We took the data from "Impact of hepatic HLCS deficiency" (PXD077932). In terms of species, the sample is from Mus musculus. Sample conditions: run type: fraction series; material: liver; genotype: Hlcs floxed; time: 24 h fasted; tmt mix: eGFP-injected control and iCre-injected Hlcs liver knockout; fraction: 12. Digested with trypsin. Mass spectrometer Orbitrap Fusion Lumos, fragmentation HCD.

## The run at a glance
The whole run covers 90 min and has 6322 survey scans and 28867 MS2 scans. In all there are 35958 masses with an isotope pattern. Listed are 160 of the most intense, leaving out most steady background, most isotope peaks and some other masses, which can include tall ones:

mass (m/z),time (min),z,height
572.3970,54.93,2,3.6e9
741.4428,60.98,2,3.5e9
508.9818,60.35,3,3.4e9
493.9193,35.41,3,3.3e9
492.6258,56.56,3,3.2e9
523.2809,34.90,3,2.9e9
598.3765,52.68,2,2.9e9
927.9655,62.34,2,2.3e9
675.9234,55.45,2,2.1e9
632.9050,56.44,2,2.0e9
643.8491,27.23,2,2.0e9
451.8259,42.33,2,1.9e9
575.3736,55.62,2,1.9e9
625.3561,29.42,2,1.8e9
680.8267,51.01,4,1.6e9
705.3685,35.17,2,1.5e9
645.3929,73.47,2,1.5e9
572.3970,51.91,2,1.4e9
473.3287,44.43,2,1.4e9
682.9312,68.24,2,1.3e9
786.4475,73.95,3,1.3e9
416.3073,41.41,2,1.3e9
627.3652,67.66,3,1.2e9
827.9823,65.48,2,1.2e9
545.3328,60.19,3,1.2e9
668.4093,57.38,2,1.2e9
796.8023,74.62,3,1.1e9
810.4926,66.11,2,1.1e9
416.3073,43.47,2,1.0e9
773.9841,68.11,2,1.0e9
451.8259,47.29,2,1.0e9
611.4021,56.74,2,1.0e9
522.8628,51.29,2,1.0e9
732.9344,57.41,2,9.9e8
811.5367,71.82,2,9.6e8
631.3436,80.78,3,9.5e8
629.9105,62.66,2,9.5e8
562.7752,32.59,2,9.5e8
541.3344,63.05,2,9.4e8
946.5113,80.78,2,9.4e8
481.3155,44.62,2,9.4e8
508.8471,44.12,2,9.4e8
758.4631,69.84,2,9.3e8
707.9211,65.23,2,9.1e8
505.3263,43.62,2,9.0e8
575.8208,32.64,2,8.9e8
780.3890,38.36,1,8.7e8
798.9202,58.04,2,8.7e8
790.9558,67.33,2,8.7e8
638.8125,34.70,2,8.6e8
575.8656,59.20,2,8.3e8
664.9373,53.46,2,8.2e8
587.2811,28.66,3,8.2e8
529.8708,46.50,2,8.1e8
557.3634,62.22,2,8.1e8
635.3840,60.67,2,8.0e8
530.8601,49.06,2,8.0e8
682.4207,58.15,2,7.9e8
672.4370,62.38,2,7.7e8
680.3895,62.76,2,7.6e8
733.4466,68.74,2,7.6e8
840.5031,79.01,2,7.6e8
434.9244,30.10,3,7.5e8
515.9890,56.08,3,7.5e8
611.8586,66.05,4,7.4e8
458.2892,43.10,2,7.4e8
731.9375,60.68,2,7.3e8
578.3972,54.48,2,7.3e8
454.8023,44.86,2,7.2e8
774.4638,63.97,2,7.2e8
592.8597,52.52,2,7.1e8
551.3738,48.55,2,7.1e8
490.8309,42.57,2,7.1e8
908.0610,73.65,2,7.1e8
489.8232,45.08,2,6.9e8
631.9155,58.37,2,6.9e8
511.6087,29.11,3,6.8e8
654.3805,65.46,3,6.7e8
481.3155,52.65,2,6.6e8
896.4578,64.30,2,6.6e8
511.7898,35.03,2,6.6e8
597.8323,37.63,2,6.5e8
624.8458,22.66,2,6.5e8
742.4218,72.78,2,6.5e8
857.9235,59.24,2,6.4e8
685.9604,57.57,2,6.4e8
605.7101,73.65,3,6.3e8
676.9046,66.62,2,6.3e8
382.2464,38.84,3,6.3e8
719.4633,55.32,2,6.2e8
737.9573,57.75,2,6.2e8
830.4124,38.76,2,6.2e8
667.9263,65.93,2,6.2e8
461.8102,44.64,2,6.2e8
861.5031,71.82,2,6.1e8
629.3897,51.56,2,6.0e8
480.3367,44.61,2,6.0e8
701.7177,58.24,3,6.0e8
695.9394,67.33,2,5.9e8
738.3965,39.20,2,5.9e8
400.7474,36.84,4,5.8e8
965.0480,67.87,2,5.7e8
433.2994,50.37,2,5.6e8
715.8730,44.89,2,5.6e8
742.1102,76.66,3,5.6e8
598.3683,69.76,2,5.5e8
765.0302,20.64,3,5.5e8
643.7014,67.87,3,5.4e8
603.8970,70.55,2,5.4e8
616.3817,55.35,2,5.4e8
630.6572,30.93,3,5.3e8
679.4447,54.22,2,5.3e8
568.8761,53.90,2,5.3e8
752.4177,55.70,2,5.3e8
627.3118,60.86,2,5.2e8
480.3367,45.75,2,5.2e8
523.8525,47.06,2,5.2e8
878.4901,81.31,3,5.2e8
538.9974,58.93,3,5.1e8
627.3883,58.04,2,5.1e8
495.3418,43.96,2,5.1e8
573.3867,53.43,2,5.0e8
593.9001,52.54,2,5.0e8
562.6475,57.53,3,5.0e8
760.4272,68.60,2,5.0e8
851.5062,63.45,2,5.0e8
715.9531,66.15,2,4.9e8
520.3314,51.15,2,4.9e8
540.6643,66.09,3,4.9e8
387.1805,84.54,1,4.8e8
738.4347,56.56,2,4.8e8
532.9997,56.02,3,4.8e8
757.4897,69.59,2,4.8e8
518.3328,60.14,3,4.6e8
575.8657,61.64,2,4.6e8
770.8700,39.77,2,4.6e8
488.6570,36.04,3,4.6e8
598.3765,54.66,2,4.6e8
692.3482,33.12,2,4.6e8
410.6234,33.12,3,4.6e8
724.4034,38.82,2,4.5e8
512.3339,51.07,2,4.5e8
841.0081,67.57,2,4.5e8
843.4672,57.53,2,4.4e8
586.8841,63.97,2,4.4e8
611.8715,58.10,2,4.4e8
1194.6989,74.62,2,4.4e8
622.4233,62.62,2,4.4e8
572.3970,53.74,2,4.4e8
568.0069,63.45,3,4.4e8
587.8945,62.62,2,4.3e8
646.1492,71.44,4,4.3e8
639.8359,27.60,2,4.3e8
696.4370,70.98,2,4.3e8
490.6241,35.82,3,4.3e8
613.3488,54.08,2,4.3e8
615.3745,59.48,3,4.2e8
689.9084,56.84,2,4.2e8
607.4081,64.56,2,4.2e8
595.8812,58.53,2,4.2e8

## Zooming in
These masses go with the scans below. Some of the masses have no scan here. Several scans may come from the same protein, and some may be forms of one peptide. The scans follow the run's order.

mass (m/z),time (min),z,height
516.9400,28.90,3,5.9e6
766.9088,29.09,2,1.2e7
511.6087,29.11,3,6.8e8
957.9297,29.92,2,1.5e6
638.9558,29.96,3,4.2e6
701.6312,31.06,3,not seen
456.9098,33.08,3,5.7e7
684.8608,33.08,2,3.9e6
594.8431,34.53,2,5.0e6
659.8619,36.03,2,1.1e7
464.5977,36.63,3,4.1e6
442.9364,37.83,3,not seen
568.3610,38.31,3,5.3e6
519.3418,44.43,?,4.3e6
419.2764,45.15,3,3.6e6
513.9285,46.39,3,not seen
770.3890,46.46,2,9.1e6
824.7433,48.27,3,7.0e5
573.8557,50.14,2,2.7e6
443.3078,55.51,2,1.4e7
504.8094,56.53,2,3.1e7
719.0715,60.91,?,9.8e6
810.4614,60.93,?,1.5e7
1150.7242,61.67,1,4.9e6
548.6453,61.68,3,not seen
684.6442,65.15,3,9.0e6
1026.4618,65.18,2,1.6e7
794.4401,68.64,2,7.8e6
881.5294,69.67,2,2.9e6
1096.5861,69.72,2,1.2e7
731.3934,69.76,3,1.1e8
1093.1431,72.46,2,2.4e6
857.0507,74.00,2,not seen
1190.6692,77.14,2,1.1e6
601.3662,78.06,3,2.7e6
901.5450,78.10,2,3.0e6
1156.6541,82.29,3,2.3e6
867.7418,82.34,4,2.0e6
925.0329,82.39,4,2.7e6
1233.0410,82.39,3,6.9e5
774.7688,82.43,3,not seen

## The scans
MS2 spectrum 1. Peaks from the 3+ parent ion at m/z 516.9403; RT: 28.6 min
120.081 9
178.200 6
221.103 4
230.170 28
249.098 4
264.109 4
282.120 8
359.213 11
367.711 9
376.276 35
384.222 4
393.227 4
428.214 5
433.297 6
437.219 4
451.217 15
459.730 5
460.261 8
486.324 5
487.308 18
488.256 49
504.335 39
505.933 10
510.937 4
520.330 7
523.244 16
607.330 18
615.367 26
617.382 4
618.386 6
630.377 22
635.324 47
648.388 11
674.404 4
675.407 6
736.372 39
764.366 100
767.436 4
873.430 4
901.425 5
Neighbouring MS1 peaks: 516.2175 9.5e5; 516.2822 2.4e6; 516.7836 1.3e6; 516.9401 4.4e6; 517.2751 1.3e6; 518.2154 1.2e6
Call: unidentified

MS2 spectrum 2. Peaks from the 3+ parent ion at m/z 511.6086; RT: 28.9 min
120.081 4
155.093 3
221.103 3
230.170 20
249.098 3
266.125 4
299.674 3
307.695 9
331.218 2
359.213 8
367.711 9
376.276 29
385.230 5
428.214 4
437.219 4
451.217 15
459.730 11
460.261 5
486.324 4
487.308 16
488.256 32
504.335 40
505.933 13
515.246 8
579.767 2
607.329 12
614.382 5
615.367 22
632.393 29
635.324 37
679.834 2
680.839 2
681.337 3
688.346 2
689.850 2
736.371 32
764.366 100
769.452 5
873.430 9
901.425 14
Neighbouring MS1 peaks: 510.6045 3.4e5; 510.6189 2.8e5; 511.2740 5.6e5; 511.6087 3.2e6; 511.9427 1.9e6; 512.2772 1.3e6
Call: [TMT6plex]-EEFEHQQK[TMT6plex]
How sure: almost certain
Annotated peaks:
376.276 → y1
504.335 → y2
632.393 → y3
769.452 → y4
385.230 → y4 2+
359.213 → b1
488.256 → b2
635.324 → b3
764.366 → b4
901.425 → b5
451.217 → b5 2+
515.246 → b6 2+
486.324 → y2-H2O
487.308 → y2-NH3
614.382 → y3-H2O
615.367 → y3-NH3
331.218 → a1
460.261 → a2
607.329 → a3
736.371 → a4
873.430 → a5
505.933 → p-NH3 3+
266.125 → int(HQ)
120.081 → imm. F
230.170 → tag ion

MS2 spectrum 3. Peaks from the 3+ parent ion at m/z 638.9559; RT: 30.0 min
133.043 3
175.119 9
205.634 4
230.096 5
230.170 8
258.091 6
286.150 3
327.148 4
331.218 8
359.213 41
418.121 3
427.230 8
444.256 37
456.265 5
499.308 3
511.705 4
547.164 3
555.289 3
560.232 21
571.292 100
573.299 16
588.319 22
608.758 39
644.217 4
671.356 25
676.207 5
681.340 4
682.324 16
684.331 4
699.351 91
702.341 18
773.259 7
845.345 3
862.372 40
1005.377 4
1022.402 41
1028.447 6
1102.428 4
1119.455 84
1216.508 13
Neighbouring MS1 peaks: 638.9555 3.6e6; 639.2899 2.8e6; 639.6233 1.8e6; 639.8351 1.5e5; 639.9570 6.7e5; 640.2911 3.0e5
Call: [TMT6plex]-EPDQPPC[Carbamidomethyl]C[Carbamidomethyl]EEPTAR
How sure: almost certain
Annotated peaks:
175.119 → y1
444.256 → y4
573.299 → y5
702.341 → y6
862.372 → y7
1022.402 → y8
511.705 → y8 2+
1119.455 → y9
560.232 → y9 2+
1216.508 → y10
608.758 → y10 2+
359.213 → b1
456.265 → b2
571.292 → b3
699.351 → b4
427.230 → y4-NH3
555.289 → y5-H2O
684.331 → y6-H2O
845.345 → y7-NH3
1005.377 → y8-NH3
1102.428 → y9-NH3
681.340 → b4-H2O
682.324 → b4-NH3
331.218 → a1
671.356 → a4
230.096 → int(PC[Carbamidomethyl]-CO)
258.091 → int(PC[Carbamidomethyl])
418.121 → int(PC[Carbamidomethyl]C[Carbamidomethyl])
547.164 → int(PC[Carbamidomethyl]C[Carbamidomethyl]E)
644.217 → int(PPC[Carbamidomethyl]C[Carbamidomethyl]E)
676.207 → int(PC[Carbamidomethyl]C[Carbamidomethyl]EE)
773.259 → int(PPC[Carbamidomethyl]C[Carbamidomethyl]EE)
133.043 → imm. C(cam)
230.170 → tag ion

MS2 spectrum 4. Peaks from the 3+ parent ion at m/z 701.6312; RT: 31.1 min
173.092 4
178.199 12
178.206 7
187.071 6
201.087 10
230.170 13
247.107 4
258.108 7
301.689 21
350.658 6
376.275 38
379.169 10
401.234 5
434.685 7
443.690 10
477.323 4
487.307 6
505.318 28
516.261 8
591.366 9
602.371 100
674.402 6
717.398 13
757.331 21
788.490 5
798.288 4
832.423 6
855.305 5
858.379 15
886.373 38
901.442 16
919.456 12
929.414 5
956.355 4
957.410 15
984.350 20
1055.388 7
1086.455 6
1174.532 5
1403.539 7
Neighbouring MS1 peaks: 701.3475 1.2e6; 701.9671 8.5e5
Call: [TMT6plex]-GNDS[Phospho]DGEAESDDPEK[TMT6plex]
How sure: almost certain
Annotated peaks:
376.275 → y1
505.318 → y2
602.371 → y3
301.689 → y3 2+
717.398 → y4
832.423 → y5
919.456 → y6
401.234 → b2
516.261 → b3
798.288 → b5
855.305 → b6
984.350 → b7
1055.388 → b8
487.307 → y2-H2O
901.442 → y6-H2O
757.331 → b6-H3PO4
886.373 → b7-H3PO4
957.410 → b8-H3PO4
1086.455 → b9-H3PO4
1403.539 → b12-H3PO4
956.355 → a7
173.092 → int(EA-CO)
187.071 → int(GE)
201.087 → int(EA)
258.108 → int(GEA)
230.170 → tag ion

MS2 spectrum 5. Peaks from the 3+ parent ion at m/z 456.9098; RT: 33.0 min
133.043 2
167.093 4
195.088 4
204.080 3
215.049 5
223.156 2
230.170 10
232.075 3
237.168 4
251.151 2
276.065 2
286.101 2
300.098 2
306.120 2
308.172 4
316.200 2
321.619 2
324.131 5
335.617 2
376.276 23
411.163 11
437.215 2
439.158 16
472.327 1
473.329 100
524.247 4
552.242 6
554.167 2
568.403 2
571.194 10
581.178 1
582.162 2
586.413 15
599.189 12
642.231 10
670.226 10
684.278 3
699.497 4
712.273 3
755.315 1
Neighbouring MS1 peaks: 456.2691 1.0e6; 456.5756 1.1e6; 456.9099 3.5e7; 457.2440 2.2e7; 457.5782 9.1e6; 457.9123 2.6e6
Call: AC[Carbamidomethyl]DEGHIIPK[TMT6plex]
How sure: almost certain
Annotated peaks:
376.276 → y1
473.329 → y2
237.168 → y2 2+
586.413 → y3
699.497 → y4
232.075 → b2
670.226 → b6
335.617 → b6 2+
568.403 → y3-H2O
204.080 → a2
642.231 → a6
167.093 → int(GH-CO)
195.088 → int(GH)
223.156 → int(HI-CO)
251.151 → int(HI)
276.065 → int(C[Carbamidomethyl]D)
306.120 → int(EGH-H2O)
308.172 → int(GHI)
324.131 → int(EGH)
437.215 → int(EGHI)
439.158 → int(DEGH)
133.043 → imm. C(cam)
230.170 → tag ion

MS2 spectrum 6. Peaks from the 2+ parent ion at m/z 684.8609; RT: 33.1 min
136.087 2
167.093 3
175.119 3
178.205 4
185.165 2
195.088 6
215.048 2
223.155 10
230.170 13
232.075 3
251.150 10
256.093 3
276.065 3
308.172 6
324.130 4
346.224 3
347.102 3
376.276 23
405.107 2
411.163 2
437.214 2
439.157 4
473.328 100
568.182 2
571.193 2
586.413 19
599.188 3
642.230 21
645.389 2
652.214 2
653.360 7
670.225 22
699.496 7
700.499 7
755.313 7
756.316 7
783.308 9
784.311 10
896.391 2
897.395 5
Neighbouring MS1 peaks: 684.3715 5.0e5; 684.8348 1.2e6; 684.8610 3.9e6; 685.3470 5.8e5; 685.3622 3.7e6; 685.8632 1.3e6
The same neutral mass as scan 5, at another charge and at about the same time. Recurring here: scan 5's b2, b6, y1, y2, y3 and y4.
Call: AC[Carbamidomethyl]DEGHIIPK[TMT6plex]
How sure: almost certain
Annotated peaks:
376.276 → y1
473.328 → y2
586.413 → y3
699.496 → y4
232.075 → b2
347.102 → b3
670.225 → b6
783.308 → b7
896.391 → b8
652.214 → b6-H2O
642.230 → a6
755.313 → a7
167.093 → int(GH-CO)
195.088 → int(GH)
223.155 → int(HI-CO)
251.150 → int(HI)
276.065 → int(C[Carbamidomethyl]D)
308.172 → int(GHI)
324.130 → int(EGH)
405.107 → int(C[Carbamidomethyl]DE)
437.214 → int(EGHI)
439.157 → int(DEGH)
230.170 → tag ion

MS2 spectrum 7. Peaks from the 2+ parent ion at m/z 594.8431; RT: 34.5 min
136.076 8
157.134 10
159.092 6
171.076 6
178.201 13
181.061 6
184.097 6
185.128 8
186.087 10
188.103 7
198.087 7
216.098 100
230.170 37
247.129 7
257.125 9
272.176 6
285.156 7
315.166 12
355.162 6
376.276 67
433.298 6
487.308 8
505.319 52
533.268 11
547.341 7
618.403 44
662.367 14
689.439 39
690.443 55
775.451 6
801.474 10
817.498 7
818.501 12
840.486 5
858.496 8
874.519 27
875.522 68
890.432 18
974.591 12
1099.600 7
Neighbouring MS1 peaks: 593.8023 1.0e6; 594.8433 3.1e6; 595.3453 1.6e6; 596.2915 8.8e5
Call: TNVGQALEK[TMT6plex]
How sure: almost certain
Annotated peaks:
376.276 → y1
505.319 → y2
618.403 → y3
689.439 → y4
817.498 → y5
874.519 → y6
216.098 → b2
315.166 → b3
487.308 → y2-H2O
198.087 → b2-H2O
355.162 → b4-NH3
188.103 → a2
157.134 → int(AL-CO)
185.128 → int(AL)
186.087 → int(GQ)
257.125 → int(GQA)
285.156 → int(VGQ)
230.170 → tag ion

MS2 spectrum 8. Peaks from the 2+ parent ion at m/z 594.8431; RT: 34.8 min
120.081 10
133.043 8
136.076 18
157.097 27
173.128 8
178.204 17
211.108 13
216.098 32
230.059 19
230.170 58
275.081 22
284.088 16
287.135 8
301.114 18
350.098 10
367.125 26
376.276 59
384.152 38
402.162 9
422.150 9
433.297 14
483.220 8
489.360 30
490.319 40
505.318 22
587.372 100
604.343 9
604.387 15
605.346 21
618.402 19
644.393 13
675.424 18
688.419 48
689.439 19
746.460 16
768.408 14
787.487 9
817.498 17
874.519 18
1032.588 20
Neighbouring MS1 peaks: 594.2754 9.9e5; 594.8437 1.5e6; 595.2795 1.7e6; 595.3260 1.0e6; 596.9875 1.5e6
Same precursor as scan 7 and at about the same time. Shared peaks include that scan's b2, y1, y2, y3, y4, y5 and y6.
Call: TNVGQALEK[TMT6plex]
How sure: almost certain
Annotated peaks:
376.276 → y1
505.318 → y2
618.402 → y3
689.439 → y4
817.498 → y5
874.519 → y6
216.098 → b2
483.220 → b5-NH3
230.170 → tag ion

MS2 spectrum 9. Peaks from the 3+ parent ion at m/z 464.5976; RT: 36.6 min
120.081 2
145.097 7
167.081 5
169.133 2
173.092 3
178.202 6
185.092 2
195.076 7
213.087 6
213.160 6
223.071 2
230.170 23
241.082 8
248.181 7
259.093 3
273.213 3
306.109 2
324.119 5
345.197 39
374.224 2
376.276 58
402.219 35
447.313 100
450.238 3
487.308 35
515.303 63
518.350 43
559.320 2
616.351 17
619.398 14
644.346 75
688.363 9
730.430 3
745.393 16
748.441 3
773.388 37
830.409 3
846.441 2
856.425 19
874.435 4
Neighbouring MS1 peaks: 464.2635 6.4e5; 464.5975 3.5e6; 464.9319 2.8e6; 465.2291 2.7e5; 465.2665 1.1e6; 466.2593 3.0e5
Call: [TMT6plex]-DIDAATEAK[TMT6plex]
How sure: about even
Annotated peaks:
376.276 → y1
447.313 → y2
748.441 → y5
345.197 → b1
644.346 → b4
730.430 → y5-H2O
616.351 → a4
145.097 → int(AT-CO)
173.092 → int(AT)
230.170 → tag ion

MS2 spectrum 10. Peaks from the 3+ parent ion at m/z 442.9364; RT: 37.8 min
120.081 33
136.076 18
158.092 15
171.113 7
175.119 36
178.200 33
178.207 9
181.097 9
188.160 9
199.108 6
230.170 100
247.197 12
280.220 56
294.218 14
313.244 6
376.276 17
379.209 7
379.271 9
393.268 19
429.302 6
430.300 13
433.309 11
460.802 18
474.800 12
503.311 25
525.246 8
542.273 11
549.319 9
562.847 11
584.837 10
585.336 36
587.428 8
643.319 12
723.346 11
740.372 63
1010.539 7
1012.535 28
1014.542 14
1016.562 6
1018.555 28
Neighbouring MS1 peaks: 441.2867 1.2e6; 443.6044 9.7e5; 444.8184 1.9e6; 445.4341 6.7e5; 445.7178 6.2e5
Call: [TMT6plex]-K[TMT6plex]PTYGFR
How sure: almost certain
Annotated peaks:
175.119 → y1
379.209 → y3
542.273 → y4
643.319 → y5
740.372 → y6
587.428 → b1
294.218 → b1 2+
393.268 → b3 2+
474.800 → b4 2+
503.311 → b5 2+
158.092 → y1-NH3
525.246 → y4-NH3
723.346 → y6-NH3
120.081 → imm. F
136.076 → imm. Y
230.170 → tag ion

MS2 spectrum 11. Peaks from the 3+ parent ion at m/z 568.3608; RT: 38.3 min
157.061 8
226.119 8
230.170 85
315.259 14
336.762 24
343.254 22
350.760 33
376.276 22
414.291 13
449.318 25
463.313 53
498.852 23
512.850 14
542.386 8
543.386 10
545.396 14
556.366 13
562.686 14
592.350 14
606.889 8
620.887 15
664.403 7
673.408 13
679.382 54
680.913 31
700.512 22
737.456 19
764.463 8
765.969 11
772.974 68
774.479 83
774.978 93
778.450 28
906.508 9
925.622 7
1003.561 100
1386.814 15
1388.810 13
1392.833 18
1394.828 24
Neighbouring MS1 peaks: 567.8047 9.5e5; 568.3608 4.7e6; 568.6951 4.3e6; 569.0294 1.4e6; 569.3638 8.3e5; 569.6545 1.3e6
Call: [TMT6plex]-LK[TMT6plex]PQVSESK[TMT6plex]
How sure: almost certain
Annotated peaks:
376.276 → y1
463.313 → y2
592.350 → y3
679.382 → y4
778.450 → y5
906.508 → y6
1003.561 → y7
680.913 → y8 2+
343.254 → b1
700.512 → b2
350.760 → b2 2+
925.622 → b4
512.850 → b5 2+
556.366 → b6 2+
620.887 → b7 2+
664.403 → b8 2+
315.259 → a1
562.686 → p-NH3 3+
226.119 → int(PQ)
230.170 → tag ion

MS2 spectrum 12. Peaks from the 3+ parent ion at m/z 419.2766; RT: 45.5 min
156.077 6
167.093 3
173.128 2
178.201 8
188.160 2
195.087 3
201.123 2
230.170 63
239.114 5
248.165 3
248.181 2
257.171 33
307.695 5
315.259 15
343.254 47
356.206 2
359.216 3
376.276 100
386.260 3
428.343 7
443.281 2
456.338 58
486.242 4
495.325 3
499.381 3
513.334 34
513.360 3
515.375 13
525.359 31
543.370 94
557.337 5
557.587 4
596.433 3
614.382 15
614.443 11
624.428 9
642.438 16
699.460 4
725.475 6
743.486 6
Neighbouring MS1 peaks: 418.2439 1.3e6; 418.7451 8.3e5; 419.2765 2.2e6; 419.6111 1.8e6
Call: [TMT6plex]-LLSVTHK[TMT6plex]
How sure: almost certain
Annotated peaks:
376.276 → y1
513.334 → y2
257.171 → y2 2+
614.382 → y3
307.695 → y3 2+
343.254 → b1
456.338 → b2
543.370 → b3
642.438 → b4
743.486 → b5
495.325 → y2-H2O
525.359 → b3-H2O
624.428 → b4-H2O
725.475 → b5-H2O
315.259 → a1
428.343 → a2
515.375 → a3
614.443 → a4
173.128 → int(LS-CO)
201.123 → int(LS)
239.114 → int(TH)
230.170 → tag ion

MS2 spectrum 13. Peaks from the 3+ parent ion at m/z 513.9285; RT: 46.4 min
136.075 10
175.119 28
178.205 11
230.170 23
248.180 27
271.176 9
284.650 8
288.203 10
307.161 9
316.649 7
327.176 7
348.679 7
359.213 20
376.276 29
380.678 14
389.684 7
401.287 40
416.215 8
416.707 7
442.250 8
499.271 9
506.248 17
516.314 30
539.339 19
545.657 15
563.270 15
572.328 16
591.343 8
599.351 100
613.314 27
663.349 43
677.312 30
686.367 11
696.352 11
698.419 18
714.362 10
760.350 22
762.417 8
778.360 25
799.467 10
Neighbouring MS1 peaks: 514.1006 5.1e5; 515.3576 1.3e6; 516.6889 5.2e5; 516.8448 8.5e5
Call: [TMT6plex]-EM[Oxidation]GNTVM[Oxidation]DIIR
How sure: almost certain
Annotated peaks:
175.119 → y1
288.203 → y2
401.287 → y3
516.314 → y4
663.349 → y5
762.417 → y6
359.213 → b1
506.248 → b2
563.270 → b3
677.312 → b4
778.360 → b5
271.176 → y2-NH3
599.351 → y5-CH4SO
698.419 → y6-CH4SO
799.467 → y7-CH4SO
442.250 → b2-CH4SO
499.271 → b3-CH4SO
613.314 → b4-CH4SO
714.362 → b5-CH4SO
760.350 → b5-H2O
230.170 → tag ion

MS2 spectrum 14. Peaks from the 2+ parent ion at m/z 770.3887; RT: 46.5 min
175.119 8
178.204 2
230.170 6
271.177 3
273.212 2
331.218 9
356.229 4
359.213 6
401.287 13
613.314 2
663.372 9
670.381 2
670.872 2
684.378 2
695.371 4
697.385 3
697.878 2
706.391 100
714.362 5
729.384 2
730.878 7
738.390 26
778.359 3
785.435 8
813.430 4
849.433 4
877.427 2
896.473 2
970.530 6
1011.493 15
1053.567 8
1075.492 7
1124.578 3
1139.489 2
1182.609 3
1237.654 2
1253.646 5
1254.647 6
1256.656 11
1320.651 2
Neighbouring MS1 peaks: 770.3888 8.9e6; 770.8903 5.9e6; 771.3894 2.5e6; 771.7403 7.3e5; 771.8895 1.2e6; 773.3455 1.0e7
Same neutral mass as scan 13, at another charge and at about the same time. The peaks in common include scan 13's b1, b5, y1 and y3.
Call: [TMT6plex]-EM[Oxidation]GNTVM[Oxidation]DIIR
How sure: highly likely
Annotated peaks:
175.119 → y1
401.287 → y3
359.213 → b1
778.359 → b5
877.427 → b6
1139.489 → b8
271.177 → y2-NH3
970.530 → y9-CH4SO
613.314 → b4-CH4SO
714.362 → b5-CH4SO
813.430 → b6-CH4SO
1075.492 → b8-CH4SO
331.218 → a1
849.433 → a6
738.390 → p-CH4SO 2+
230.170 → tag ion

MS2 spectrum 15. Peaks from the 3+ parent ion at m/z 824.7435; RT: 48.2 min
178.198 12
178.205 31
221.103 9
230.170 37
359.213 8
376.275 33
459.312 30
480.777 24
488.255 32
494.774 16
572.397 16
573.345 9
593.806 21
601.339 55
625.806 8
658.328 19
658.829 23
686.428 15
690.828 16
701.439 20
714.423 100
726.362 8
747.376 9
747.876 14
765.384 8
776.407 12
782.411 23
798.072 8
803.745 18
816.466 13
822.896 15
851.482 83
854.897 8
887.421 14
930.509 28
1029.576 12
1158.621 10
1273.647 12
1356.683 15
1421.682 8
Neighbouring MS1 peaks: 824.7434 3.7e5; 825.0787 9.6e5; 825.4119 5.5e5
Call: [TMT6plex]-EELIHHM[Oxidation]DEVNDELM[Oxidation]K[TMT6plex]
How sure: almost certain
Annotated peaks:
376.275 → y1
359.213 → b1
488.255 → b2
601.339 → b3
714.423 → b4
851.482 → b5
494.774 → b6 2+
625.806 → b8 2+
459.312 → y2-CH4SO
572.397 → y3-CH4SO
701.439 → y4-CH4SO
816.466 → y5-CH4SO
930.509 → y6-CH4SO
1029.576 → y7-CH4SO
1158.621 → y8-CH4SO
1273.647 → y9-CH4SO
573.345 → a3
686.428 → a4
230.170 → tag ion

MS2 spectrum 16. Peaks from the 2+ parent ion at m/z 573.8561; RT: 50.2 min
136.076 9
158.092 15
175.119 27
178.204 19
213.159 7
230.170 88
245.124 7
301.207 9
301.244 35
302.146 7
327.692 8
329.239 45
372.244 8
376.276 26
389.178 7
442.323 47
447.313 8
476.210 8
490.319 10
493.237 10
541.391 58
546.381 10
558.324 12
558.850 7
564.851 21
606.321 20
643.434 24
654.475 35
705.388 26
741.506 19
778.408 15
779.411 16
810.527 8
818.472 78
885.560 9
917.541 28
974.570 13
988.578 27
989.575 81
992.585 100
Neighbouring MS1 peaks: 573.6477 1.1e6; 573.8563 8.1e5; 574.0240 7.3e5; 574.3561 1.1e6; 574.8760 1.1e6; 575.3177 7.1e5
Call: [TMT6plex]-VLVLSSGSR
How sure: almost certain
Annotated peaks:
175.119 → y1
493.237 → y5
606.321 → y6
705.388 → y7
818.472 → y8
329.239 → b1
442.323 → b2
541.391 → b3
654.475 → b4
741.506 → b5
885.560 → b7
158.092 → y1-NH3
245.124 → y2-NH3
302.146 → y3-NH3
389.178 → y4-NH3
476.210 → y5-NH3
810.527 → b6-H2O
301.244 → a1
564.851 → p-H2O 2+
213.159 → int(LV)
230.170 → tag ion

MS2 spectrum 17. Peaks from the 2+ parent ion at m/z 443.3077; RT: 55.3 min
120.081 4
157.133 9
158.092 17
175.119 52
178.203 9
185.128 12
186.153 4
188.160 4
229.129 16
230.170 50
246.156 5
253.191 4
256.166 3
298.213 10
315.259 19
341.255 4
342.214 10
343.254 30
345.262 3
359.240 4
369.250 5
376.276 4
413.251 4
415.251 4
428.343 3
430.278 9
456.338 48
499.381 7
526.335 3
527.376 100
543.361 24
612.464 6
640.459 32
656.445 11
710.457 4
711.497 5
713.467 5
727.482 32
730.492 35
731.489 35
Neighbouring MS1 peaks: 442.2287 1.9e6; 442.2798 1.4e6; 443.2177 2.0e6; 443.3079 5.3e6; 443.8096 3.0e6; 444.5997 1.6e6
Call: not identified

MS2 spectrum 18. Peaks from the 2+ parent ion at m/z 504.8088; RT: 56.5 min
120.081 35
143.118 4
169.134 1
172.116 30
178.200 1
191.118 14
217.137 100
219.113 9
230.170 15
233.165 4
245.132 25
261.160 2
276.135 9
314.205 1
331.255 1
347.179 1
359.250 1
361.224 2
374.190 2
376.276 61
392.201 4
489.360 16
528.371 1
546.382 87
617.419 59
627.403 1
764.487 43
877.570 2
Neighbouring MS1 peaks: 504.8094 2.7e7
Call: MIFAGIK[TMT6plex]
How sure: almost certain
Annotated peaks:
376.276 → y1
489.360 → y2
546.382 → y3
617.419 → y4
764.487 → y5
877.570 → y6
245.132 → b2
392.201 → b3
359.250 → y1-NH3
528.371 → y3-H2O
374.190 → b3-H2O
217.137 → a2
191.118 → int(FA-CO)
219.113 → int(FA)
233.165 → int(IF-CO)
261.160 → int(IF)
276.135 → int(FAG)
120.081 → imm. F
230.170 → tag ion

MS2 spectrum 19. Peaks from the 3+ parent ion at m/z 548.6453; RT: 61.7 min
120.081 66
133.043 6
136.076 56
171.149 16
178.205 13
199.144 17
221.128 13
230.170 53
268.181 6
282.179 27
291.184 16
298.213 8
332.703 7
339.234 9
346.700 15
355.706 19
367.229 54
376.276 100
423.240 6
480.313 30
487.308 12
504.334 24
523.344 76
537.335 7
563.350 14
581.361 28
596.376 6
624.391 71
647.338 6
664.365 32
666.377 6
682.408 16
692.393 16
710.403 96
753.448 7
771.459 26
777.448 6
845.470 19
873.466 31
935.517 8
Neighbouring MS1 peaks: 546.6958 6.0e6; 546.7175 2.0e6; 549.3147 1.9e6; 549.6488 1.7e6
Call: [TMT6plex]-HLTEYFTFK[TMT6plex]
How sure: almost certain
Annotated peaks:
376.276 → y1
523.344 → y2
624.391 → y3
771.459 → y4
367.229 → b1
480.313 → b2
581.361 → b3
291.184 → b3 2+
710.403 → b4
355.706 → b4 2+
873.466 → b5
753.448 → y4-H2O
563.350 → b3-H2O
282.179 → b3-H2O 2+
692.393 → b4-H2O
346.700 → b4-H2O 2+
339.234 → a1
682.408 → a4
845.470 → a5
120.081 → imm. F
136.076 → imm. Y
230.170 → tag ion

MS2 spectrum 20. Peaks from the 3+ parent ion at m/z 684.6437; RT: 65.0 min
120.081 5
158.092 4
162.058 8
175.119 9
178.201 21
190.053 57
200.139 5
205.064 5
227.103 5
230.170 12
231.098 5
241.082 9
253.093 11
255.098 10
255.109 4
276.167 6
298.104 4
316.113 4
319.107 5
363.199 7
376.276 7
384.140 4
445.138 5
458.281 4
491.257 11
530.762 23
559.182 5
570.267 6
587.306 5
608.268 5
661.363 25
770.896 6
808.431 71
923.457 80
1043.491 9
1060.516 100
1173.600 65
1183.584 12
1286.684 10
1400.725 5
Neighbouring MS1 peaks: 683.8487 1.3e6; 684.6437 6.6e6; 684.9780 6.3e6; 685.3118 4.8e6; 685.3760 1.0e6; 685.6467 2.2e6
Call: [Acetyl]-M[Oxidation]EEGM[Oxidation]NILHDFGIQSTR
How sure: almost certain
Annotated peaks:
175.119 → y1
276.167 → y2
363.199 → y3
491.257 → y4
661.363 → y6
808.431 → y7
923.457 → y8
1060.516 → y9
530.762 → y9 2+
1173.600 → y10
587.306 → y10 2+
1286.684 → y11
1400.725 → y12
190.053 → b1
158.092 → y1-NH3
1043.491 → y9-NH3
255.098 → b2-CH4SO
384.140 → b3-CH4SO
162.058 → a1
205.064 → int(GM[Oxidation])
253.093 → int(HD)
298.104 → int(EEG-H2O)
316.113 → int(EEG)
319.107 → int(GM[Oxidation]N)
120.081 → imm. F

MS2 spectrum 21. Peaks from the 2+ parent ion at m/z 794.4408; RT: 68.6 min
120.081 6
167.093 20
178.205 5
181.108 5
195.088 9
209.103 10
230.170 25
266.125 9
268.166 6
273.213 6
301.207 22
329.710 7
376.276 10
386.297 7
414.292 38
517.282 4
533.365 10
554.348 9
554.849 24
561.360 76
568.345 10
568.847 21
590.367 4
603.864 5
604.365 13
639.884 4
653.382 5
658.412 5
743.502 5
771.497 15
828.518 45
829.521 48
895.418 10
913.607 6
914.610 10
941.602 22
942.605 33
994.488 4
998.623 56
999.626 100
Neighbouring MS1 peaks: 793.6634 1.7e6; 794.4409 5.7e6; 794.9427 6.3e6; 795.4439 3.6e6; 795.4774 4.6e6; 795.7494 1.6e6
Call: [TMT6plex]-ALFPLGLGHAAEY
How sure: almost certain
Annotated peaks:
301.207 → b1
414.292 → b2
561.360 → b3
658.412 → b4
771.497 → b5
828.518 → b6
941.602 → b7
998.623 → b8
568.345 → b9 2+
603.864 → b10 2+
273.213 → a1
386.297 → a2
533.365 → a3
743.502 → a5
913.607 → a7
167.093 → int(GH-CO)
181.108 → int(HA-CO)
195.088 → int(GH)
209.103 → int(HA)
266.125 → int(GHA)
268.166 → int(PLG)
120.081 → imm. F
230.170 → tag ion
829.521 → b6 iso1

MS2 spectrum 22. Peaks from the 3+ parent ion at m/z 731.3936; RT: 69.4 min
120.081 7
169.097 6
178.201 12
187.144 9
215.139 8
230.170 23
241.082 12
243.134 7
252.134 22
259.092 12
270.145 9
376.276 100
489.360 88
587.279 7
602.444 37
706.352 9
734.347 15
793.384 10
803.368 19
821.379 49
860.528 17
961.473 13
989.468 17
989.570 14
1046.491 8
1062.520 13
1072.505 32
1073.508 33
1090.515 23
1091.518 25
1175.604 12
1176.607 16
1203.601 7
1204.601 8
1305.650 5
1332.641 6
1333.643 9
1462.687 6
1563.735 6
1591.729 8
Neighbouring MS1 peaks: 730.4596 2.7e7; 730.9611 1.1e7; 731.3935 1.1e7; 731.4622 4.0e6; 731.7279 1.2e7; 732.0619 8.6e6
Call: DRDVTFSPATIEEELIK[TMT6plex]
How sure: almost certain
Annotated peaks:
376.276 → y1
489.360 → y2
602.444 → y3
860.528 → y5
989.570 → y6
587.279 → b5
734.347 → b6
821.379 → b7
989.468 → b9
1090.515 → b10
1203.601 → b11
1332.641 → b12
803.368 → b7-H2O
1072.505 → b10-H2O
706.352 → a6
793.384 → a7
961.473 → a9
1062.520 → a10
1175.604 → a11
169.097 → int(PA)
187.144 → int(TI-CO)
215.139 → int(TI)
241.082 → int(EE-H2O)
243.134 → int(IE)
252.134 → int(PAT-H2O)
259.092 → int(EE)
270.145 → int(PAT)
120.081 → imm. F
230.170 → tag ion
1073.508 → b10-H2O iso1
1091.518 → b10 iso1
1176.607 → a11 iso1
1204.601 → b11 iso1
1333.643 → b12 iso1

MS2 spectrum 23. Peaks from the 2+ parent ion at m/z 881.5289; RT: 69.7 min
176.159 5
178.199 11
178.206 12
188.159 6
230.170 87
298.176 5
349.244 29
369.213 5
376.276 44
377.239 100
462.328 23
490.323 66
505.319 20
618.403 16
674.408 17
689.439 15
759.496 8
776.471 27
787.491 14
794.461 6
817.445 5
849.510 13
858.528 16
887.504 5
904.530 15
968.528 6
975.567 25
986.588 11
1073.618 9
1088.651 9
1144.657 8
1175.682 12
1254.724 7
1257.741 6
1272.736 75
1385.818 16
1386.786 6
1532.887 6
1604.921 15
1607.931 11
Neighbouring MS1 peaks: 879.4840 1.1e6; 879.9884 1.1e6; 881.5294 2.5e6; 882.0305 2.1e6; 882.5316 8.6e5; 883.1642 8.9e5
Call: [TMT6plex]-FLPSLAQSALEK[TMT6plex]
How sure: almost certain
Annotated peaks:
376.276 → y1
505.319 → y2
618.403 → y3
689.439 → y4
776.471 → y5
904.530 → y6
975.567 → y7
1088.651 → y8
1175.682 → y9
1272.736 → y10
1385.818 → y11
377.239 → b1
490.323 → b2
674.408 → b4
787.491 → b5
858.528 → b6
986.588 → b7
1073.618 → b8
1144.657 → b9
1257.741 → b10
1386.786 → b11
887.504 → y6-NH3
1254.724 → y10-H2O
349.244 → a1
462.328 → a2
759.496 → a5
298.176 → int(LPS)
369.213 → int(PSLA)
230.170 → tag ion

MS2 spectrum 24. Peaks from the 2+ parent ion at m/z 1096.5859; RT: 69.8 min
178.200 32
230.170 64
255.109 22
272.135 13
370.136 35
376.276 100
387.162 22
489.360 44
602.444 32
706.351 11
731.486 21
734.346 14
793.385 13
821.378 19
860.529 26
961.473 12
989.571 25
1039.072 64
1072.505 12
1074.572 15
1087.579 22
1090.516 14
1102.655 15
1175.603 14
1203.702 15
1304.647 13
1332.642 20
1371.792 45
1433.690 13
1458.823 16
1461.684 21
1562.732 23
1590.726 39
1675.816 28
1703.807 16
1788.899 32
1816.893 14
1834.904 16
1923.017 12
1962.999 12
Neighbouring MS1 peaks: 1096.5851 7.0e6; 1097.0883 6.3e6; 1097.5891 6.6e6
The same neutral mass as scan 22, in a different charge state and at about the same time. Recurring here: scan 22's b7, b10, b12, y1, y2, y3, y5 and y6.
Call: DRDVTFSPATIEEELIK[TMT6plex]
How sure: almost certain
Annotated peaks:
376.276 → y1
489.360 → y2
602.444 → y3
731.486 → y4
860.529 → y5
989.571 → y6
1102.655 → y7
1203.702 → y8
1371.792 → y10
1458.823 → y11
1039.072 → y16 2+
272.135 → b2
387.162 → b3
734.346 → b6
821.378 → b7
1090.516 → b10
1332.642 → b12
1461.684 → b13
1590.726 → b14
1703.807 → b15
1816.893 → b16
255.109 → b2-NH3
370.136 → b3-NH3
1072.505 → b10-H2O
706.351 → a6
793.385 → a7
1304.647 → a12
1433.690 → a13
1562.732 → a14
1675.816 → a15
1788.899 → a16
1087.579 → p-H2O 2+
230.170 → tag ion

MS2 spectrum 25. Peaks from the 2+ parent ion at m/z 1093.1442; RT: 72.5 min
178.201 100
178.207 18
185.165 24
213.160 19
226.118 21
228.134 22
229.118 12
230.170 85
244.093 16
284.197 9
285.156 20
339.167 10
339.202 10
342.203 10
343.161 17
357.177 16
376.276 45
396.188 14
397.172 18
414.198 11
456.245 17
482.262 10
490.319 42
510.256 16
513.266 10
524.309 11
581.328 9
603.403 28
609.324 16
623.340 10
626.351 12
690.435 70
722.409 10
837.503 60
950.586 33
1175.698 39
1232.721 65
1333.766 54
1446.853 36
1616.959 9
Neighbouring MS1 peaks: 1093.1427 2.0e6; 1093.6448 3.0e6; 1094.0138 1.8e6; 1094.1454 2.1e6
Call: IVENLGILTGPQLFSLNK[TMT6plex]
How sure: almost certain
Annotated peaks:
376.276 → y1
490.319 → y2
603.403 → y3
690.435 → y4
837.503 → y5
950.586 → y6
1175.698 → y8
1232.721 → y9
1333.766 → y10
1446.853 → y11
1616.959 → y13
213.160 → b2
342.203 → b3
456.245 → b4
626.351 → b6
609.324 → b6-NH3
722.409 → b7-NH3
185.165 → a2
226.118 → int(PQ)
228.134 → int(NL)
229.118 → int(VE)
244.093 → int(EN)
284.197 → int(LGI)
285.156 → int(NLG)
339.167 → int(ENL-H2O)
339.202 → int(PQL)
343.161 → int(VEN)
357.177 → int(ENL)
414.198 → int(ENLG)
230.170 → tag ion

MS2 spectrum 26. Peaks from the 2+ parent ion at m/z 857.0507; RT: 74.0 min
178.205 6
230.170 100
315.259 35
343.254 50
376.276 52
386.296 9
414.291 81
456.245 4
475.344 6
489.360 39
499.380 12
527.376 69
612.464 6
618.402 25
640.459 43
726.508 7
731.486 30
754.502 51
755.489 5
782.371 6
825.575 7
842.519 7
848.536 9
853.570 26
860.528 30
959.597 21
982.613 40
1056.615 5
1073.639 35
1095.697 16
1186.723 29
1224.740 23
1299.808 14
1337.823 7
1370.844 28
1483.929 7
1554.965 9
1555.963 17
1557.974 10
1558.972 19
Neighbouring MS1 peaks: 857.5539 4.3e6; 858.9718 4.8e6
Call: [TMT6plex]-IALLNVELELK[TMT6plex]
How sure: almost certain
Annotated peaks:
376.276 → y1
489.360 → y2
618.402 → y3
731.486 → y4
860.528 → y5
959.597 → y6
1073.639 → y7
1186.723 → y8
1299.808 → y9
1370.844 → y10
343.254 → b1
414.291 → b2
527.376 → b3
640.459 → b4
754.502 → b5
853.570 → b6
982.613 → b7
1095.697 → b8
1224.740 → b9
1337.823 → b10
842.519 → y5-H2O
1056.615 → y7-NH3
315.259 → a1
386.296 → a2
499.380 → a3
612.464 → a4
726.508 → a5
825.575 → a6
848.536 → p-NH3 2+
456.245 → int(LNVE)
230.170 → tag ion

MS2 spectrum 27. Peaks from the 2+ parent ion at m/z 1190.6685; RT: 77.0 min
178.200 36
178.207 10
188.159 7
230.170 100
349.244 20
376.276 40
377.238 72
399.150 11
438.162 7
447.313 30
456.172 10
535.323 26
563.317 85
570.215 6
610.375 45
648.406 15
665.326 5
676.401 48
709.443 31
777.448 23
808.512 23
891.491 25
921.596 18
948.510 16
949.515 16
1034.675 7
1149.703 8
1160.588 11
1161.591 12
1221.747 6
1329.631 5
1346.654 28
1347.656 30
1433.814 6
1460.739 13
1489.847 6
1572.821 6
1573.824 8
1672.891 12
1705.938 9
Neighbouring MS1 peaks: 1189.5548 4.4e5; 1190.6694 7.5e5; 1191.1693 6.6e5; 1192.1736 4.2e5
Call: [TMT6plex]-FWITNGPDADILVVYAK[TMT6plex]
How sure: almost certain
Annotated peaks:
376.276 → y1
447.313 → y2
610.375 → y3
709.443 → y4
808.512 → y5
921.596 → y6
1034.675 → y7
1149.703 → y8
1489.847 → y12
377.238 → b1
563.317 → b2
676.401 → b3
777.448 → b4
891.491 → b5
948.510 → b6
1160.588 → b8
1346.654 → b10
1572.821 → b12
1329.631 → b10-NH3
349.244 → a1
535.323 → a2
648.406 → a3
399.150 → int(PDAD)
230.170 → tag ion
949.515 → b6 iso1
1161.591 → b8 iso1
1347.656 → b10 iso1
1573.824 → b12 iso1

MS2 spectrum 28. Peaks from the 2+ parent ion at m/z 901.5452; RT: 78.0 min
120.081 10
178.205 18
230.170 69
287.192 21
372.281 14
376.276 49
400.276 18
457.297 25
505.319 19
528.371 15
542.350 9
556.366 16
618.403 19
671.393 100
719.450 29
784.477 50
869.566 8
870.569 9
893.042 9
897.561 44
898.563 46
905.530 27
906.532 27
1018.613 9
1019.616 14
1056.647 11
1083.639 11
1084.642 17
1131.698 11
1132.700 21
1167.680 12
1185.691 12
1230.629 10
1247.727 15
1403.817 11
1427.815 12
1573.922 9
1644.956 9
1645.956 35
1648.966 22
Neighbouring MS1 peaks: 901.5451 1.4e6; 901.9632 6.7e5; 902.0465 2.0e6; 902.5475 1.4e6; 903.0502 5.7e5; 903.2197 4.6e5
Call: [TMT6plex]-GLGVDLLWTLEK[TMT6plex]
How sure: almost certain
Annotated peaks:
376.276 → y1
505.319 → y2
618.403 → y3
719.450 → y4
905.530 → y5
1018.613 → y6
1131.698 → y7
287.192 → b1
400.276 → b2
457.297 → b3
556.366 → b4
671.393 → b5
784.477 → b6
897.561 → b7
1083.639 → b8
372.281 → a2
528.371 → a4
869.566 → a7
230.170 → tag ion
870.569 → a7 iso1
898.563 → b7 iso1
906.532 → y5 iso1

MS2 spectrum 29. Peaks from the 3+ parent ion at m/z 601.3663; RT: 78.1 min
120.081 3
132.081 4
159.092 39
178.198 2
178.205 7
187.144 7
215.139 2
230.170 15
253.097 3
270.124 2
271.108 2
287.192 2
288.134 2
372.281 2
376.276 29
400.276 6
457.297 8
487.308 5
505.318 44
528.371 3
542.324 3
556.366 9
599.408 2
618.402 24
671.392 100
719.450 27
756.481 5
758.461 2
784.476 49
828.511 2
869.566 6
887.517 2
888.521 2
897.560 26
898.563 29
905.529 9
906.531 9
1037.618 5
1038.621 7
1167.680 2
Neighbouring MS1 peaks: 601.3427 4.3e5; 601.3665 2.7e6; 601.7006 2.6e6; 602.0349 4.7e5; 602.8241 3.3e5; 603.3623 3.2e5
Same neutral mass as scan 28, in a different charge state and at about the same time. Shared peaks include scan 28's b5, b6, b7, y1, y2, y3, y4 and y5.
Call: [TMT6plex]-GLGVDLLWTLEK[TMT6plex]
How sure: almost certain
Annotated peaks:
376.276 → y1
505.318 → y2
618.402 → y3
719.450 → y4
905.529 → y5
287.192 → b1
400.276 → b2
457.297 → b3
556.366 → b4
671.392 → b5
784.476 → b6
897.560 → b7
487.308 → y2-H2O
887.517 → y5-H2O
372.281 → a2
528.371 → a4
756.481 → a6
869.566 → a7
187.144 → int(TL-CO)
215.139 → int(TL)
270.124 → int(WT-H2O)
288.134 → int(WT)
159.092 → imm. W
230.170 → tag ion
898.563 → b7 iso1
906.531 → y5 iso1

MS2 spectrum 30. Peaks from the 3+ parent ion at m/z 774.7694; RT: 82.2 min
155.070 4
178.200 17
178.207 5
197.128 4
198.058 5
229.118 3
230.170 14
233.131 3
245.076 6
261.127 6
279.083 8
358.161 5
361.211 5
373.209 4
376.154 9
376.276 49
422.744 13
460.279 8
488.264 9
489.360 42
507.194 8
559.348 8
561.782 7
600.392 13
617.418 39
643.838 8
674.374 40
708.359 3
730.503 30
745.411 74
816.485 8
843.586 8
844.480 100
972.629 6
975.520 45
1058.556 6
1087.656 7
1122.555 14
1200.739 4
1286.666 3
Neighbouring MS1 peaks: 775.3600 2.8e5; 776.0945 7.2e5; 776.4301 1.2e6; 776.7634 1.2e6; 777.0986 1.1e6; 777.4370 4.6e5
Call: [TMT6plex]-MVVDAVMM[Oxidation]LDELLQLK[TMT6plex]
How sure: almost certain
Annotated peaks:
376.276 → y1
489.360 → y2
617.418 → y3
730.503 → y4
843.586 → y5
972.629 → y6
1087.656 → y7
1200.739 → y8
361.211 → b1
460.279 → b2
559.348 → b3
674.374 → b4
745.411 → b5
844.480 → b6
975.520 → b7
1122.555 → b8
600.392 → y3-NH3
1058.556 → b8-CH4SO
1286.666 → b10-CH4SO
816.485 → a6
229.118 → int(LD)
233.131 → int(M[Oxidation]L-CO)
245.076 → int(DE)
261.127 → int(M[Oxidation]L)
279.083 → int(MM[Oxidation])
358.161 → int(LDE)
376.154 → int(M[Oxidation]LD)
507.194 → int(MM[Oxidation]LD)
230.170 → tag ion

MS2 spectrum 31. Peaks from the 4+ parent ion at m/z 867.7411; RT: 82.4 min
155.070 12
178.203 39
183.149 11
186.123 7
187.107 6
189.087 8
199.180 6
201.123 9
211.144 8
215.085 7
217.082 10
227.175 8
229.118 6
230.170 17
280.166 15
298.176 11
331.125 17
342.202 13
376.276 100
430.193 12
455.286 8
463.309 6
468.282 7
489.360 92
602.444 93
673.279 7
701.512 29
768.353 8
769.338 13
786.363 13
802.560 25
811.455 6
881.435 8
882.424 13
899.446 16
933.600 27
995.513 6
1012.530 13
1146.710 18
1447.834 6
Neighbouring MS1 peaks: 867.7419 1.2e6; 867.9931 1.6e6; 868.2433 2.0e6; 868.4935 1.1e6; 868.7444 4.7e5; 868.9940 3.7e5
Call: SENVQDLLLLDVTPLSLGIETAGGVMTVLIK[TMT6plex]
How sure: almost certain
Annotated peaks:
376.276 → y1
489.360 → y2
602.444 → y3
701.512 → y4
802.560 → y5
933.600 → y6
1146.710 → y9
1447.834 → y12
217.082 → b2
331.125 → b3
430.193 → b4
673.279 → b6
786.363 → b7
899.446 → b8
1012.530 → b9
768.353 → b7-H2O
769.338 → b7-NH3
881.435 → b8-H2O
882.424 → b8-NH3
995.513 → b9-NH3
189.087 → a2
183.149 → int(PL-CO)
199.180 → int(LL-CO)
201.123 → int(VT)
211.144 → int(PL)
227.175 → int(LL)
229.118 → int(DL)
280.166 → int(VTP-H2O)
298.176 → int(VTP)
342.202 → int(DLL)
455.286 → int(DLLL)
468.282 → int(PLSLG)
230.170 → tag ion

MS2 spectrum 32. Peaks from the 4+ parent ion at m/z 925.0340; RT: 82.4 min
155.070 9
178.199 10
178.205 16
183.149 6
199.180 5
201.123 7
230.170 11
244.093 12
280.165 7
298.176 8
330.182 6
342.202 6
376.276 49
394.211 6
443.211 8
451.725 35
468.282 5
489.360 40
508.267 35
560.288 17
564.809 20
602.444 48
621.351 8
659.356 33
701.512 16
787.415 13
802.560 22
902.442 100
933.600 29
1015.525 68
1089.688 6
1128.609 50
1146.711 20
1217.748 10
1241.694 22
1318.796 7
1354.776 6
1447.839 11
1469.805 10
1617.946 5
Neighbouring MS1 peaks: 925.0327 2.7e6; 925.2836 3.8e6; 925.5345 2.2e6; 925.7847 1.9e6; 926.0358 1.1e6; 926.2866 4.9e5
Relative to scan 31, this peptide measures about 229.17 Da heavier. Shared peaks include that scan's y1, y2, y3, y4, y5, y6, y9 and y12. Shifted by that mass: scan 31's b3 to 560.288, b4 to 659.356, b6 to 902.442, b7 to 1015.525, b8 to 1128.609.
Call: [TMT6plex]-SENVQDLLLLDVTPLSLGIETAGGVMTVLIK[TMT6plex]
How sure: almost certain
Annotated peaks:
376.276 → y1
489.360 → y2
602.444 → y3
701.512 → y4
802.560 → y5
933.600 → y6
1089.688 → y8
1146.711 → y9
1217.748 → y10
1318.796 → y11
1447.839 → y12
1617.946 → y14
560.288 → b3
659.356 → b4
787.415 → b5
902.442 → b6
1015.525 → b7
1128.609 → b8
1241.694 → b9
1354.776 → b10
1469.805 → b11
201.123 → int(VT)
244.093 → int(EN)
280.165 → int(VTP-H2O)
298.176 → int(VTP)
342.202 → int(DLL)
468.282 → int(PLSLG)
230.170 → tag ion

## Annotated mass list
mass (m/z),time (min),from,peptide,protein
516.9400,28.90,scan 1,unassigned,-
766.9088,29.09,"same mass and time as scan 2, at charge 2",[TMT6plex]-EEFEHQQK[TMT6plex],Hspa8
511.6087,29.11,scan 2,[TMT6plex]-EEFEHQQK[TMT6plex],Hspa8
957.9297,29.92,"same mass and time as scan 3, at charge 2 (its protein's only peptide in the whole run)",[TMT6plex]-EPDQPPC[Carbamidomethyl]C[Carbamidomethyl]EEPTAR,Mndal (or a close relative) (rests on one peptide)
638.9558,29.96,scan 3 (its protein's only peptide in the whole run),[TMT6plex]-EPDQPPC[Carbamidomethyl]C[Carbamidomethyl]EEPTAR,Mndal (or a close relative) (rests on one peptide)
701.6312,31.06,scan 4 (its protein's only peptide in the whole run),[TMT6plex]-GNDS[Phospho]DGEAESDDPEK[TMT6plex],Vps4b (rests on one peptide)
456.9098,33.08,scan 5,AC[Carbamidomethyl]DEGHIIPK[TMT6plex],Ivd
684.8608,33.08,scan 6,AC[Carbamidomethyl]DEGHIIPK[TMT6plex],Ivd
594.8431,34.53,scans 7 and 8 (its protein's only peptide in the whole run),TNVGQALEK[TMT6plex],Stab2 (rests on one peptide)
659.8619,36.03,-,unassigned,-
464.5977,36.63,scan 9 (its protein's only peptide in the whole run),[TMT6plex]-DIDAATEAK[TMT6plex] (uncertain),"Osbpl9, if the peptide is right (rests on one peptide)"
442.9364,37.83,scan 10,[TMT6plex]-K[TMT6plex]PTYGFR,G6pc1
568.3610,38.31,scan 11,[TMT6plex]-LK[TMT6plex]PQVSESK[TMT6plex],Acot8
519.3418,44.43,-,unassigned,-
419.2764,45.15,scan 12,[TMT6plex]-LLSVTHK[TMT6plex],Vwa8
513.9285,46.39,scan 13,[TMT6plex]-EM[Oxidation]GNTVM[Oxidation]DIIR,Cd82
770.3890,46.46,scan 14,[TMT6plex]-EM[Oxidation]GNTVM[Oxidation]DIIR,Cd82
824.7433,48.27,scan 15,[TMT6plex]-EELIHHM[Oxidation]DEVNDELM[Oxidation]K[TMT6plex],Eps8l2
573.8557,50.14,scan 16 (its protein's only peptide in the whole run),[TMT6plex]-VLVLSSGSR,Abcc6 (rests on one peptide)
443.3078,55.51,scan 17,unassigned,-
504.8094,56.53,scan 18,MIFAGIK[TMT6plex],Cycs (or a close relative)
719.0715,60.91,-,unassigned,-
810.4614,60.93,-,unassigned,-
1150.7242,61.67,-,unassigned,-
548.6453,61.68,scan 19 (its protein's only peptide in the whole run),[TMT6plex]-HLTEYFTFK[TMT6plex],Ppp3ca (or a close relative) (rests on one peptide)
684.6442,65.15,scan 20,[Acetyl]-M[Oxidation]EEGM[Oxidation]NILHDFGIQSTR,G6pc1
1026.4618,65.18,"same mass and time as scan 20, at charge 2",[Acetyl]-M[Oxidation]EEGM[Oxidation]NILHDFGIQSTR,G6pc1
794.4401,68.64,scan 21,[TMT6plex]-ALFPLGLGHAAEY,Coq6
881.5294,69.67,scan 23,[TMT6plex]-FLPSLAQSALEK[TMT6plex],Vwa8
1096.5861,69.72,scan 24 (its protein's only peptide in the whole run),DRDVTFSPATIEEELIK[TMT6plex],Manf (rests on one peptide)
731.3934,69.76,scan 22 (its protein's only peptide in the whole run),DRDVTFSPATIEEELIK[TMT6plex],Manf (rests on one peptide)
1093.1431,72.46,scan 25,IVENLGILTGPQLFSLNK[TMT6plex],Eps8l2
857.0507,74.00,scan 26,[TMT6plex]-IALLNVELELK[TMT6plex],Cct7
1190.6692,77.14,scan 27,[TMT6plex]-FWITNGPDADILVVYAK[TMT6plex],Ivd
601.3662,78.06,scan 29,[TMT6plex]-GLGVDLLWTLEK[TMT6plex],G6pc1
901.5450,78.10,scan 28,[TMT6plex]-GLGVDLLWTLEK[TMT6plex],G6pc1
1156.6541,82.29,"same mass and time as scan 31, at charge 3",SENVQDLLLLDVTPLSLGIETAGGVMTVLIK[TMT6plex],Hspa8
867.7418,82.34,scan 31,SENVQDLLLLDVTPLSLGIETAGGVMTVLIK[TMT6plex],Hspa8
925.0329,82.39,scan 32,[TMT6plex]-SENVQDLLLLDVTPLSLGIETAGGVMTVLIK[TMT6plex],Hspa8
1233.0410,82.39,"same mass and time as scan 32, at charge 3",[TMT6plex]-SENVQDLLLLDVTPLSLGIETAGGVMTVLIK[TMT6plex],Hspa8
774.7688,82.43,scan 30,[TMT6plex]-MVVDAVMM[Oxidation]LDELLQLK[TMT6plex],Cct7

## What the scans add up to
- Scans 2, 31 and 32: 2 peptides of Heat shock cognate 71 kDa protein (Hspa8, P63017). These scans cover residues 385-415 and 590-597 of its 646 residues.
- Scans 5, 6 and 27: 2 peptides of Isovaleryl-CoA dehydrogenase, mitochondrial (Ivd, Q9JHI5). These scans cover residues 195-211 and 347-356 of its 424 residues.
- Scans 10, 20, 28 and 29: 3 peptides of Glucose-6-phosphatase catalytic subunit 1 (G6pc1, P35576). These scans cover residues 1-17, 143-149 and 229-240 of its 357 residues.
- Scans 12 and 23: 2 peptides of von Willebrand factor A domain-containing protein 8 (Vwa8, Q8CC88). These scans cover residues 634-640 and 688-699 of its 1905 residues.
- Scans 15 and 25: 2 peptides of Epidermal growth factor receptor kinase substrate 8-like protein 2 (Eps8l2, Q99K30). These scans cover residues 587-602 and 649-666 of its 729 residues.
- Scans 26 and 30: 2 peptides of T-complex protein 1 subunit eta (Cct7, P80313). These scans cover residues 178-193 and 237-247 of its 544 residues.